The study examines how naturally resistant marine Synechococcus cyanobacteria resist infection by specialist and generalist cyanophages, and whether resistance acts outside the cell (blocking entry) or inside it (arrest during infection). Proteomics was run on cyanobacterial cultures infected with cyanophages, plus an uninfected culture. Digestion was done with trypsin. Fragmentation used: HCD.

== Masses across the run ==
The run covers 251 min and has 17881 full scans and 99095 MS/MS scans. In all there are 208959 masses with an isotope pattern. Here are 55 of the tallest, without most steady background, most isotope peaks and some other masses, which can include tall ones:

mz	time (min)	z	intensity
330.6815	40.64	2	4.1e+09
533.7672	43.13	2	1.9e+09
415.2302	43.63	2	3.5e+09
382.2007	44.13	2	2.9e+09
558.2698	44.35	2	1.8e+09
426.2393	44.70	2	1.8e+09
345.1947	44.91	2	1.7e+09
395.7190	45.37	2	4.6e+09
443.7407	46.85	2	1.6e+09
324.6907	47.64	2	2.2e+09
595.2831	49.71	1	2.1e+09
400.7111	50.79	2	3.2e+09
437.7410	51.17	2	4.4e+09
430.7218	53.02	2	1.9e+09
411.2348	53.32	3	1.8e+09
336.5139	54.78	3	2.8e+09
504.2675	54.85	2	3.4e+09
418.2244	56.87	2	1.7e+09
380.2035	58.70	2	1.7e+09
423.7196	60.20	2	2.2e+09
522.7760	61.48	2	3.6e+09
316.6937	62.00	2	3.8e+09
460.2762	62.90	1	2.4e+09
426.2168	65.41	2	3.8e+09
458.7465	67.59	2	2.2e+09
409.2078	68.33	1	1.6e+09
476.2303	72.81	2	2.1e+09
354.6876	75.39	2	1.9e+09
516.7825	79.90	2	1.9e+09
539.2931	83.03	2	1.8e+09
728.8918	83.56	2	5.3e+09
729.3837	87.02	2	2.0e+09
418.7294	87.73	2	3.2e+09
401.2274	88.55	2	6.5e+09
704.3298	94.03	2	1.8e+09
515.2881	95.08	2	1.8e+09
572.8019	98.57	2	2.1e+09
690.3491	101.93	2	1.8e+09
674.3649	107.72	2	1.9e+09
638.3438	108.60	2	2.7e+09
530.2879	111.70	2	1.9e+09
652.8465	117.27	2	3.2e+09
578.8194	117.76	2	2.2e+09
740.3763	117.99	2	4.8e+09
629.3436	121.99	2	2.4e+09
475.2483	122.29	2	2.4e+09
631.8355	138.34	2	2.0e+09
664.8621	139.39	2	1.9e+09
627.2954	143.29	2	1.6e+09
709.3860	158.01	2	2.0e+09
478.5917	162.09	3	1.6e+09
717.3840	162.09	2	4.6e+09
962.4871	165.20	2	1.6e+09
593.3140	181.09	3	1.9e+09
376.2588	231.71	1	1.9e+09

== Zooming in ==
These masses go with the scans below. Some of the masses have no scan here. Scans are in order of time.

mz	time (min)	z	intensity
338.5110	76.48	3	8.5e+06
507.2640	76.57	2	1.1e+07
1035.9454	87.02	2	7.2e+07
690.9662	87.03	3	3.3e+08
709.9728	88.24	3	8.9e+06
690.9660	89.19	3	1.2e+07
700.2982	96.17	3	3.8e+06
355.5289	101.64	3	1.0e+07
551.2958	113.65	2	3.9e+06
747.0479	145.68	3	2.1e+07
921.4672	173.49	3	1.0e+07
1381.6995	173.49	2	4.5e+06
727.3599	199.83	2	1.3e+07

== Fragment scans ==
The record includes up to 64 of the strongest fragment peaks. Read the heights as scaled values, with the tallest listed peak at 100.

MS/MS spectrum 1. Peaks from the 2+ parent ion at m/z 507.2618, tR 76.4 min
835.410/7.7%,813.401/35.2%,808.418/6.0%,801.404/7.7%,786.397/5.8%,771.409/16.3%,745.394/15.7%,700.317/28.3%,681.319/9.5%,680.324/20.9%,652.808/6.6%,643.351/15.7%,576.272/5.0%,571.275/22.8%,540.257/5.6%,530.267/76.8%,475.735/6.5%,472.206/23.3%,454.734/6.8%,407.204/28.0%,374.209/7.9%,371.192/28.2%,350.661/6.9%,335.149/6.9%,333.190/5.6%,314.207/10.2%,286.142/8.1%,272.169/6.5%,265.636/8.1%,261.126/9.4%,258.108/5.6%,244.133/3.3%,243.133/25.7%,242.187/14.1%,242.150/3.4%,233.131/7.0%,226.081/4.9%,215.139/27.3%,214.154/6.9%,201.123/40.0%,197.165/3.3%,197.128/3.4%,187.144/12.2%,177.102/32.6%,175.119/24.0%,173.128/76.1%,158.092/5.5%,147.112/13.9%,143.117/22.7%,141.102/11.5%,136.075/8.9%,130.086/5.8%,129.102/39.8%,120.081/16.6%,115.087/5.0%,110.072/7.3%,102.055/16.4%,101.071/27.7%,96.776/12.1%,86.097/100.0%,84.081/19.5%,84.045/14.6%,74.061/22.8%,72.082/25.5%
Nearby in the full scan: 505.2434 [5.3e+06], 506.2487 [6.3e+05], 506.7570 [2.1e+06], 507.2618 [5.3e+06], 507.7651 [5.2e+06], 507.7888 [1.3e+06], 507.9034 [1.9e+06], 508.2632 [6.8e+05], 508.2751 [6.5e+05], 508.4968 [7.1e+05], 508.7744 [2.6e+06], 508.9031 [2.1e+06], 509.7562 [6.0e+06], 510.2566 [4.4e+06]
Suggested sequence: SILEVHC[+57.0215]R [99%]
Explained peaks: 86.097 (immonium L/I), 173.128 (a2+), 201.123 (b2+), 813.401 (y6+), 700.317 (y5+), 407.204 (y6++), 215.139 (int. LE-CO), 243.133 (int. LE), 72.082 (immonium V), 175.119 (y1+), 472.206 (y3+), 571.275 (y4+), 102.055 (immonium E), 84.045 (immonium E-H2O), 314.207 (b3+), 286.142 (y4++), 110.072 (immonium H), 335.149 (y2+), 350.661 (y5++), 158.092 (y1-NH3+)

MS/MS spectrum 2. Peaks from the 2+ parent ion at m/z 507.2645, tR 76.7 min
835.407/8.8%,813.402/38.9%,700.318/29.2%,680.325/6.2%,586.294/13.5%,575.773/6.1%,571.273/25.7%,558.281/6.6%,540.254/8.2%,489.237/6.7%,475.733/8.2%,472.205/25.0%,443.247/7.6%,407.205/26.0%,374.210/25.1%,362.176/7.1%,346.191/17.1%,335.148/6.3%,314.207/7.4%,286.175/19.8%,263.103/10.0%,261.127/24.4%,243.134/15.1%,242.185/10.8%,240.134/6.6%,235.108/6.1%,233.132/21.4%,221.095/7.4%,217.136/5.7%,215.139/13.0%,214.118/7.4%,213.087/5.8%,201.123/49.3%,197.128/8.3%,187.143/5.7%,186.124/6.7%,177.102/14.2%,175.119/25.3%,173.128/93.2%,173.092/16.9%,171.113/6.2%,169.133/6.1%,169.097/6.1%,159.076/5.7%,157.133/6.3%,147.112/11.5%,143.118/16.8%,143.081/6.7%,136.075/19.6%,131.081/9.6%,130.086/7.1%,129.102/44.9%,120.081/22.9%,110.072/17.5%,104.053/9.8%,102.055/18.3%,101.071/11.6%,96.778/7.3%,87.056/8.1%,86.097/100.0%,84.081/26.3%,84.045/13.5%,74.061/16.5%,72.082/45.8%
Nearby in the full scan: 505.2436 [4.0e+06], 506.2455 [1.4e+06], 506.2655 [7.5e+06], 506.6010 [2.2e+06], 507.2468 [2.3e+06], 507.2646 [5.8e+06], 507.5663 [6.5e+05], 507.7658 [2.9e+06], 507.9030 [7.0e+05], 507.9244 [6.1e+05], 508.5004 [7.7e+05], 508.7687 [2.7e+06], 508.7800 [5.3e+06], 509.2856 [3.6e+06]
Same precursor as scan 1 and at about the same time. Shared peaks include that scan's b3+, y1+, y2+, y3+, y4+, y5+, y6+ and y6++.
Suggested sequence: SILEVHC[+57.0215]R [99%]
Explained peaks: 86.097 (immonium L/I), 173.128 (a2+), 201.123 (b2+), 72.082 (immonium V), 813.402 (y6+), 700.318 (y5+), 407.205 (y6++), 571.273 (y4+), 175.119 (y1+), 472.205 (y3+), 102.055 (immonium E), 110.072 (immonium H), 243.134 (int. LE), 84.045 (immonium E-H2O), 215.139 (int. LE-CO), 443.247 (b4+), 314.207 (b3+), 335.148 (y2+)

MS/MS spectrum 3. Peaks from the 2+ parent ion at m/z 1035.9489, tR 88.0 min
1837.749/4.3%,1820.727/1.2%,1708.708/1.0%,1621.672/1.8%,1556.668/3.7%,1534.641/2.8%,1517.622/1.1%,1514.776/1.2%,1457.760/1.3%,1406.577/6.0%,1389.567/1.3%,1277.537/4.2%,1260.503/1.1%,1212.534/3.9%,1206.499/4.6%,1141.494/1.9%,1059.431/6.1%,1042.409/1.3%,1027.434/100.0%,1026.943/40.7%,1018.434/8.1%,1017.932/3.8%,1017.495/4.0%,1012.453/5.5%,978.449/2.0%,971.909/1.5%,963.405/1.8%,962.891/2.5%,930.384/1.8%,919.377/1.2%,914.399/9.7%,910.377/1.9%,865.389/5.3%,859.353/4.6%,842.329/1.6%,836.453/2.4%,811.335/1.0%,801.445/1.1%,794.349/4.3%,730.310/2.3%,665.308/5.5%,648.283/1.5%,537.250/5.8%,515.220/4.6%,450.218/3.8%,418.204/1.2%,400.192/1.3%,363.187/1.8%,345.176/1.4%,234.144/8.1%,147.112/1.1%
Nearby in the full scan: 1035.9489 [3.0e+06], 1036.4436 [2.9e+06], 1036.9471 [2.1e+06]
Suggested sequence: QDRDSGAEAEFAEQSSESK [99%]
Explained peaks: 1027.434 (p-NH3++), 1026.943 (p-H2O++), 914.399 (y17++), 234.144 (y2+), 1059.431 (b10+), 1406.577 (b13+), 537.250 (y5+), 665.308 (y6+), 1012.453 (y9+), 865.389 (y8+), 1206.499 (b11+), 515.220 (b4+), 859.353 (b8+), 794.349 (y7+), 1837.749 (b17+), 1277.537 (b12+), 1212.534 (y11+), 450.218 (y4+), 1556.668 (y15+), 1534.641 (b14+), 962.891 (b18++), 730.310 (b7+), 1141.494 (y10+), 910.377 (b17-H2O++), 1621.672 (b15+), 963.405 (y18-NH3++), 363.187 (y3+), 930.384 (b9+), 842.329 (b8-NH3+), 648.283 (y6-NH3+), 971.909 (y18++), 345.176 (y3-H2O+), 400.192 (b3+), 1042.409 (b10-NH3+), 1820.727 (b17-NH3+), 919.377 (b17++), 1517.622 (b14-NH3+), 147.112 (y1+), 1260.503 (b12-NH3+), 811.335 (b15++), 1708.708 (b16+)

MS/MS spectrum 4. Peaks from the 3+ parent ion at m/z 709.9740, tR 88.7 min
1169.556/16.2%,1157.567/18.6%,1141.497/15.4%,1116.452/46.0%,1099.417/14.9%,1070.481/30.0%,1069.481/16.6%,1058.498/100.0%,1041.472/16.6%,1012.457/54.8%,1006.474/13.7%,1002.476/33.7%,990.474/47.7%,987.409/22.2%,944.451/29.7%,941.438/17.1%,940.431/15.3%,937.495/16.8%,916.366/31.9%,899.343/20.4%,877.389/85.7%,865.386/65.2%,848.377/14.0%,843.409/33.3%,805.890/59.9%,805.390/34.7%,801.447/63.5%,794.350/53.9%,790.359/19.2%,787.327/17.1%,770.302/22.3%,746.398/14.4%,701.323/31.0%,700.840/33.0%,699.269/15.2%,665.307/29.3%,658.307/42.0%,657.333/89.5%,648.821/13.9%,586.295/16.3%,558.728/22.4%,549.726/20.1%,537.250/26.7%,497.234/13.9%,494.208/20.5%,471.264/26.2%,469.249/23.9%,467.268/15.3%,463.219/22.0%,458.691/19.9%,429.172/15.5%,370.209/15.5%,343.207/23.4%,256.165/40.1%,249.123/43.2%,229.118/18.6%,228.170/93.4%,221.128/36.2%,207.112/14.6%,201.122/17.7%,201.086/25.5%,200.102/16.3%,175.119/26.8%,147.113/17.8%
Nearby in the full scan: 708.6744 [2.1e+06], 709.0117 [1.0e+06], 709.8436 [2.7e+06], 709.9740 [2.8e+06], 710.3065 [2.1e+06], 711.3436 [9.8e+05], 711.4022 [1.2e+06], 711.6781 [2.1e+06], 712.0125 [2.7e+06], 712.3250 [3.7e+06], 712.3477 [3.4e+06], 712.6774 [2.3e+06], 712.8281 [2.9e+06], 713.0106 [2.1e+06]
Suggested sequence: QDRD[+57.0215]SGAEAEFAEQSSESK [30%] / QD[+57.0215]RDSGAEAEFAEQSSESK [30%] / [+57.0215]-QDRDSGAEAEFAEQSSESK [10%]
Same sequence; the site is what is uncertain.
Explained peaks, assuming the first: 865.386 (y8+), 1012.457 (y9+), 794.350 (y7+), 1116.452 (b10+), 916.366 (b8+), 665.307 (y6+), 537.250 (y5+), 558.728 (b10++), 770.302 (b7-NH3+), 987.409 (b9+), 494.208 (b9++), 899.343 (b8-NH3+), 549.726 (b10-H2O++), 458.691 (b8++), 147.113 (y1+), 787.327 (b7+), 1141.497 (y10+), 699.269 (b6-NH3+), 1099.417 (b10-NH3+)

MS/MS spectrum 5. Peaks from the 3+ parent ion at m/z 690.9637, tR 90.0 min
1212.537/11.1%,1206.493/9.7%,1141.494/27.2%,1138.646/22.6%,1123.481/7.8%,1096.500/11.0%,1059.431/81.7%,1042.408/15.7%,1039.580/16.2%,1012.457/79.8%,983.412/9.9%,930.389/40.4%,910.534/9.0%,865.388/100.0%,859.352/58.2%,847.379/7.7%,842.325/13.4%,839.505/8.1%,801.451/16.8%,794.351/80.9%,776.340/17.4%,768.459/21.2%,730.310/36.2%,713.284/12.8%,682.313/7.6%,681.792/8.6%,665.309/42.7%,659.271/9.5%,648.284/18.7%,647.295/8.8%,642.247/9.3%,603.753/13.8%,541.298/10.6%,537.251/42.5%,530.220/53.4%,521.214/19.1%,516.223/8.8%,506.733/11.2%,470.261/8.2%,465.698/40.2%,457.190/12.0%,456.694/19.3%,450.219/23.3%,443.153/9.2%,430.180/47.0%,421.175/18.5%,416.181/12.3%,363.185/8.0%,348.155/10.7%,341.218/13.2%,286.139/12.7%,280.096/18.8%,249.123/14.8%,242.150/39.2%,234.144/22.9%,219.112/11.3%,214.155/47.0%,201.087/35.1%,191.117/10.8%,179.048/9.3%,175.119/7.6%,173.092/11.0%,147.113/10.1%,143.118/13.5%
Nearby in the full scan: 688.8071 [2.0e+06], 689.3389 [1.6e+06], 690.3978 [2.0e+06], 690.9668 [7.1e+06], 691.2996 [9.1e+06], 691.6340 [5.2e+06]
The same neutral mass as scan 3, at another charge, but 2 min later. Shared peaks include that scan's y4+, y5+, y6+, y7+, y8+, y9+, y10+ and y11+.
Suggested sequence: QDRDSGAEAEFAEQSSESK [99%]
Explained peaks: 865.388 (y8+), 1059.431 (b10+), 794.351 (y7+), 1012.457 (y9+), 859.352 (b8+), 530.220 (b10++), 430.180 (b8++), 665.309 (y6+), 537.251 (y5+), 930.389 (b9+), 465.698 (b9++), 730.310 (b7+), 201.087 (int. AE), 1141.494 (y10+), 450.219 (y4+), 234.144 (y2+), 456.694 (b9-H2O++), 521.214 (b10-H2O++), 648.284 (y6-NH3+), 421.175 (b8-H2O++), 776.340 (y7-H2O+), 1042.408 (b10-NH3+), 603.753 (b11++), 842.325 (b8-NH3+), 713.284 (b7-NH3+), 457.190 (b9-NH3++), 219.112 (int. FA), 506.733 (y9++), 1212.537 (y11+), 173.092 (y3-H2O++), 191.117 (int. FA-CO), 348.155 (int. AEF), 147.113 (y1+), 1206.493 (b11+), 659.271 (b6+), 642.247 (b6-NH3+), 647.295 (y6-H2O+), 363.185 (y3+), 1123.481 (y10-H2O+), 847.379 (y8-H2O+)

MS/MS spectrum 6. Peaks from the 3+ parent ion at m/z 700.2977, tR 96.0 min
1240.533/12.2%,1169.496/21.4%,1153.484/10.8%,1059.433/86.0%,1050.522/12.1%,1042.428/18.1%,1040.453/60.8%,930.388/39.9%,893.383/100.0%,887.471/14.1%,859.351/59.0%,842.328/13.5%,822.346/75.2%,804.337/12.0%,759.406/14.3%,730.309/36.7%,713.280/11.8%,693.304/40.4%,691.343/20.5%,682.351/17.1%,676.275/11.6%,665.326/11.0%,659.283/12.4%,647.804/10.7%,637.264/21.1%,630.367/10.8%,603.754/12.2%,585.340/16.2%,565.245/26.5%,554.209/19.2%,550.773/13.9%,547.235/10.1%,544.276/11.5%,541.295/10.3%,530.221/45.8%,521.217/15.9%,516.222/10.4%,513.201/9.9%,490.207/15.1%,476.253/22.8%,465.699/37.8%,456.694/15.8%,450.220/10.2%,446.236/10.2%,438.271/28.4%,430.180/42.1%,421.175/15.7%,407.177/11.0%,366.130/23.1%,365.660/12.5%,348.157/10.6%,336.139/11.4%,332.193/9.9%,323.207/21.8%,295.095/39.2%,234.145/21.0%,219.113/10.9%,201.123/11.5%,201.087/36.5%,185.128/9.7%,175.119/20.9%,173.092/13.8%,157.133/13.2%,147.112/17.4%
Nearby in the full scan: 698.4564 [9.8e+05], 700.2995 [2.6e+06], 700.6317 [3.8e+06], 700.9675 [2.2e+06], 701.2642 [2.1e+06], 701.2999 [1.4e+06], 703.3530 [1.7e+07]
Compared with scan 3, the neutral mass is about 27.99 Da heavier. Recurring here: scan 3's b7+, b8+, b9+, b10+, y1+, y2+ and y4+. Shifted by that mass: that scan's y5+ to 565.245, y6+ to 693.304, y7+ to 822.346, y8+ to 893.383, y9+ to 1040.453.
Suggested sequence: QDRDSGAEAEFAEQS[+27.9949]SESK [85%] / QDRDSGAEAEFAEQSS[+27.9949]ESK [5%]
Same sequence; the site is what is uncertain.
Explained peaks, assuming the first: 893.383 (y8+), 1059.433 (b10+), 822.346 (y7+), 1040.453 (y9+), 859.351 (b8+), 530.221 (b10++), 430.180 (b8++), 693.304 (y6+), 930.388 (b9+), 465.699 (b9++), 730.309 (b7+), 201.087 (int. AE), 565.245 (y5+), 1169.496 (y10+), 234.145 (y2+), 147.112 (y1+), 521.217 (b10-H2O++), 456.694 (b9-H2O++), 421.175 (b8-H2O++), 173.092 (y3-H2O++), 842.328 (b8-NH3+), 365.660 (b7++), 1240.533 (y11+), 603.754 (b11++), 804.337 (y7-H2O+), 713.280 (b7-NH3+), 676.275 (y6-NH3+), 219.113 (int. FA), 348.157 (int. AEF), 450.220 (y4+), 547.235 (y5-H2O+)

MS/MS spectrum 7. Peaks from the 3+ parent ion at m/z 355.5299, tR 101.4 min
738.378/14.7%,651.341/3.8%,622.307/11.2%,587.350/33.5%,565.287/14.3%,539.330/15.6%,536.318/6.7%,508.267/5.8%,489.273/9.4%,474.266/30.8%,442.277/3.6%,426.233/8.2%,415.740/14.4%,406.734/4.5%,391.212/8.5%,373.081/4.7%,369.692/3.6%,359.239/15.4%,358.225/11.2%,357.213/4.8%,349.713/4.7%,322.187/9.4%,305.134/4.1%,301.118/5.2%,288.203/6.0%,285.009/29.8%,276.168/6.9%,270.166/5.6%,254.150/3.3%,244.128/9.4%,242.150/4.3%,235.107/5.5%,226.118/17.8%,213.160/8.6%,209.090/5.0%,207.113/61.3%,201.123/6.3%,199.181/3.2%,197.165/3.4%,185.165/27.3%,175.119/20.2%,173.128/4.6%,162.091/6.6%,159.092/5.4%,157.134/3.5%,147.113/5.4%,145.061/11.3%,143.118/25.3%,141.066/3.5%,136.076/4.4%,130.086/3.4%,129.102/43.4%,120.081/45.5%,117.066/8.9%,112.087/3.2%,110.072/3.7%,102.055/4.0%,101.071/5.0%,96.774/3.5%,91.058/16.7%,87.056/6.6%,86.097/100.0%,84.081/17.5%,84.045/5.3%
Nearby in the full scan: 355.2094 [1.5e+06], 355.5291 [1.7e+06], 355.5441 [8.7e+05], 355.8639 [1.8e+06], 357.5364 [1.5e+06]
Suggested sequence: SFDKIDAIR [99%]
Explained peaks: 86.097 (immonium L/I), 207.113 (a2+), 120.081 (immonium F), 587.350 (y5+), 474.266 (y4+), 175.119 (y1+), 84.081 (immonium K-NH3), 359.239 (y3+), 415.740 (y7++), 358.225 (y6++), 244.128 (int. DK), 489.273 (y8++), 288.203 (y2+), 235.107 (b2+), 357.213 (int. DKI), 349.713 (y6-NH3++), 406.734 (y7-H2O++), 112.087 (immonium R-NH3)

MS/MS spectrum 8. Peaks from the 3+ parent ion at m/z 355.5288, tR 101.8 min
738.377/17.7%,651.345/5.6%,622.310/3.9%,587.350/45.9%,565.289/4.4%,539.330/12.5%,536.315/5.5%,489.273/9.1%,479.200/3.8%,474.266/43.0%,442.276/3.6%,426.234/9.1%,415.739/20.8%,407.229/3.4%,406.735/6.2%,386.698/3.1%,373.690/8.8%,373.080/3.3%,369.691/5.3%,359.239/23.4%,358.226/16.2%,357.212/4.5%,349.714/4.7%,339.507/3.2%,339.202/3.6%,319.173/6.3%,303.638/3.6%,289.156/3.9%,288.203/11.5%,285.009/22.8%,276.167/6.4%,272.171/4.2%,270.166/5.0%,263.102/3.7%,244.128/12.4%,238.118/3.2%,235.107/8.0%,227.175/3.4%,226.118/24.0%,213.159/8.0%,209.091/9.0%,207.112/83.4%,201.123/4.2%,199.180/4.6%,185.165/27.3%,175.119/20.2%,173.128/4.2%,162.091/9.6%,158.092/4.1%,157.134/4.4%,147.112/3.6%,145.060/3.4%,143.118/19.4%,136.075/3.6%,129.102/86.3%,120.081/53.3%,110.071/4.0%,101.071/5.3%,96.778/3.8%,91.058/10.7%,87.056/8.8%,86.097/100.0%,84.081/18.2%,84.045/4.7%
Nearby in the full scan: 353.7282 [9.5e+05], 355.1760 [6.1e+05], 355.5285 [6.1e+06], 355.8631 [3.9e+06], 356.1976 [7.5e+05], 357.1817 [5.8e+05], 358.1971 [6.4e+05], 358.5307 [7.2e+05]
Same precursor as scan 7 and at about the same time. Shared peaks include that scan's y1+, y2+, y3+, y4+, y5+, y6++, y7++ and y8++.
Suggested sequence: SFDKIDAIR [99%]
Explained peaks: 86.097 (immonium L/I), 207.112 (a2+), 120.081 (immonium F), 587.350 (y5+), 474.266 (y4+), 359.239 (y3+), 415.739 (y7++), 175.119 (y1+), 84.081 (immonium K-NH3), 358.226 (y6++), 244.128 (int. DK), 288.203 (y2+), 489.273 (y8++), 235.107 (b2+), 406.735 (y7-H2O++), 349.714 (y6-NH3++), 357.212 (int. DKI), 158.092 (y1-NH3+), 263.102 (int. FD), 407.229 (y7-NH3++)

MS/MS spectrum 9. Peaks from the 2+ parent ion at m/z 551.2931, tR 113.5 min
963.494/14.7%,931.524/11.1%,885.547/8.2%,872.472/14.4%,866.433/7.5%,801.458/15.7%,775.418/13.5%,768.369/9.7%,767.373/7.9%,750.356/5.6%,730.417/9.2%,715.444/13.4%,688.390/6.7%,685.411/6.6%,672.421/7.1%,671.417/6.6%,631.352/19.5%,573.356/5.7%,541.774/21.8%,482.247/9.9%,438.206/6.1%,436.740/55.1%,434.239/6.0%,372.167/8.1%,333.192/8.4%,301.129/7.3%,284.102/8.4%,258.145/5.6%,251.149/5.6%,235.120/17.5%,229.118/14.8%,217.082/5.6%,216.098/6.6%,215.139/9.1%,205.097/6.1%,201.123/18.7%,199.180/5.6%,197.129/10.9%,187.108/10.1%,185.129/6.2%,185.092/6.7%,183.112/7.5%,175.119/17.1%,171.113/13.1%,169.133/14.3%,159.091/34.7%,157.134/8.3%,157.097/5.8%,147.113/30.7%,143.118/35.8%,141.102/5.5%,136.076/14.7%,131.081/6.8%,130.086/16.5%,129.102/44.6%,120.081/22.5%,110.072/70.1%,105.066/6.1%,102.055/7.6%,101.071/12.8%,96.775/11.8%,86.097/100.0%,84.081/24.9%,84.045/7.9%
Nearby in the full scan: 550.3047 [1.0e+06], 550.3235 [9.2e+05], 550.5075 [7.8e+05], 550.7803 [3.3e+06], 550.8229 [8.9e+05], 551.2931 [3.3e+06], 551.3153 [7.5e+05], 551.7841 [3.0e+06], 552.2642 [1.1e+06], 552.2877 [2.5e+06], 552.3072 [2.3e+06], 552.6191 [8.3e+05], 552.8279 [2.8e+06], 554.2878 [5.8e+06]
Suggested sequence: LDPSAEEVLK isolated at M+1 [60%]
Explained peaks: 86.097 (immonium L/I), 436.740 (y8++), 129.102 (y1-H2O+), 147.113 (y1+), 84.081 (immonium K-NH3), 201.123 (a2+), 130.086 (y1-NH3+), 229.118 (b2+), 872.472 (y8+), 775.418 (y7+), 84.045 (immonium E-H2O), 102.055 (immonium E), 688.390 (y6+)

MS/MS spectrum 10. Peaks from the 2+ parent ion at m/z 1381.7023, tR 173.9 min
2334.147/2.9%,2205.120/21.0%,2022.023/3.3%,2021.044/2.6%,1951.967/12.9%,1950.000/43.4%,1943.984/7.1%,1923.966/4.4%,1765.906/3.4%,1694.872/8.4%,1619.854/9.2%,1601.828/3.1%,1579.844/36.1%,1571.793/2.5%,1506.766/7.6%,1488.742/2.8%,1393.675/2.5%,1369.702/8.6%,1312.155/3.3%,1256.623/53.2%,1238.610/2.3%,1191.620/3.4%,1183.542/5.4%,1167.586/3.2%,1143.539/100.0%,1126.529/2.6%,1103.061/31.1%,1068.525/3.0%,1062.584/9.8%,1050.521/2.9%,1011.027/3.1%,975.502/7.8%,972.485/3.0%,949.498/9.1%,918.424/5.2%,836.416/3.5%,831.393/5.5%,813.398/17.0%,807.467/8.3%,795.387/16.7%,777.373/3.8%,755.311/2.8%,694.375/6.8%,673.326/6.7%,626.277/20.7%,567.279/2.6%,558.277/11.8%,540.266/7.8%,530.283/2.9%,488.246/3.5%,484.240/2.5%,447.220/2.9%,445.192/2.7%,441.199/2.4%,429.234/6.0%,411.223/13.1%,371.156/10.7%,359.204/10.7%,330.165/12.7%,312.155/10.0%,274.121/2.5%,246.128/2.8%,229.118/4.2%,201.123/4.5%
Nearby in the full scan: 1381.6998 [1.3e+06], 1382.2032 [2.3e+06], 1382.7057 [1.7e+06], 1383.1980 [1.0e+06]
Suggested sequence: DLTVEPSAPSADPLILPQSGTGQEPSR [99%]
Explained peaks: 1143.539 (y11+), 1256.623 (y12+), 1950.000 (y19+), 1579.844 (y15+), 1103.061 (y22++), 2205.120 (y22+), 813.398 (b8+), 795.387 (b8-H2O+), 411.223 (b4-H2O+), 330.165 (b3+), 558.277 (b5+), 371.156 (int. PSAD), 359.204 (y3+), 312.155 (b3-H2O+), 1619.854 (b16+), 1369.702 (y13+), 1694.872 (y16+), 540.266 (b5-H2O+), 975.502 (y19++), 1506.766 (b15+), 673.326 (y6+), 429.234 (b4+), 831.393 (y8+), 1183.542 (b12+), 918.424 (y9+), 201.123 (a2+), 229.118 (b2+), 488.246 (y4+), 1765.906 (y17+), 1167.586 (y23++), 1011.027 (y20++), 1601.828 (b16-H2O+), 1068.525 (b11+), 2334.147 (y23+), 1050.521 (b11-H2O+), 530.283 (a5+), 1488.742 (b15-H2O+), 2021.044 (y20+), 1393.675 (b14+), 1238.610 (y12-H2O+)

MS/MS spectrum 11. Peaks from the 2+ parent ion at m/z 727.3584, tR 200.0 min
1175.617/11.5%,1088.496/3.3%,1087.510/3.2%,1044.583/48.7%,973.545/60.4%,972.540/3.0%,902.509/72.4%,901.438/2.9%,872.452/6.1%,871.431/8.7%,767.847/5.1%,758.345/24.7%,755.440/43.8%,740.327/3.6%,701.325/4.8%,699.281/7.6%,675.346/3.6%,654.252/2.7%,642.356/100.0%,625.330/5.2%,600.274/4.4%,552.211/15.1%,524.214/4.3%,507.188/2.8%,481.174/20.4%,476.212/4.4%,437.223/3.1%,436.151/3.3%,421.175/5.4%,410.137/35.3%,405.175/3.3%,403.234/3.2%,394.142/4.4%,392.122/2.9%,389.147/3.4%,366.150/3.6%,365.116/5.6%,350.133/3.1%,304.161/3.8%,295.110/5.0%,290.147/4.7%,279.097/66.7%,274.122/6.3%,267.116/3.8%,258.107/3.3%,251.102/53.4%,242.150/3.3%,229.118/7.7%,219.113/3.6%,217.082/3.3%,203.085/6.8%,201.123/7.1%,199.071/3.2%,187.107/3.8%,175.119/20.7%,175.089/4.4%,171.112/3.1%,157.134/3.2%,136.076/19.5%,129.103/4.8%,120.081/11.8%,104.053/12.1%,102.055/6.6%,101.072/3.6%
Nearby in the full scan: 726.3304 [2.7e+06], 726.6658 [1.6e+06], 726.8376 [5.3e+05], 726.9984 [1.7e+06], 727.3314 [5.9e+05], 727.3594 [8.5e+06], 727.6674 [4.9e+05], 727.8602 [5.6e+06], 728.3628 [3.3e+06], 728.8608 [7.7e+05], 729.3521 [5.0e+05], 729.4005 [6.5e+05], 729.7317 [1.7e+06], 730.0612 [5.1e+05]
Suggested sequence: DYMAAFLPQIER [99%]
Explained peaks: 642.356 (y5+), 902.509 (y7+), 279.097 (b2+), 973.545 (y8+), 251.102 (a2+), 1044.583 (y9+), 755.440 (y6+), 410.137 (b3+), 175.119 (y1+), 481.174 (b4+), 136.076 (immonium Y), 552.211 (b5+), 104.053 (immonium M), 120.081 (immonium F), 1175.617 (y10+), 699.281 (b6+), 203.085 (int. MA), 102.055 (immonium E), 274.122 (int. MAA), 625.330 (y5-NH3+), 295.110 (int. YM), 290.147 (int. AAF), 175.089 (int. MA-CO), 524.214 (a5+), 267.116 (int. YM-CO), 304.161 (y2+), 366.150 (int. YMA), 101.072 (immonium Q), 219.113 (int. AF), 242.150 (int. QI), 403.234 (int. AAFL)

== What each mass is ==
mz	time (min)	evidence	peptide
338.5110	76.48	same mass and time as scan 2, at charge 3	SILEVHC[+57.0215]R
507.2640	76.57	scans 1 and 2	SILEVHC[+57.0215]R
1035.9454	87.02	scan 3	QDRDSGAEAEFAEQSSESK
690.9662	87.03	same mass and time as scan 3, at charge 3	QDRDSGAEAEFAEQSSESK
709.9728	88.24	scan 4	QDRD[+57.0215]SGAEAEFAEQSSESK (only a guess)
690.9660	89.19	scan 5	QDRDSGAEAEFAEQSSESK
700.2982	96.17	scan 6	QDRDSGAEAEFAEQS[+27.9949]SESK (site uncertain)
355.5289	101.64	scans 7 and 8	SFDKIDAIR
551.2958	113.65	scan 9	LDPSAEEVLK isolated at M+1 (uncertain)
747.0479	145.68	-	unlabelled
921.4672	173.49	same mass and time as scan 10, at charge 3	DLTVEPSAPSADPLILPQSGTGQEPSR
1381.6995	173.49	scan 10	DLTVEPSAPSADPLILPQSGTGQEPSR
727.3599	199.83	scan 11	DYMAAFLPQIER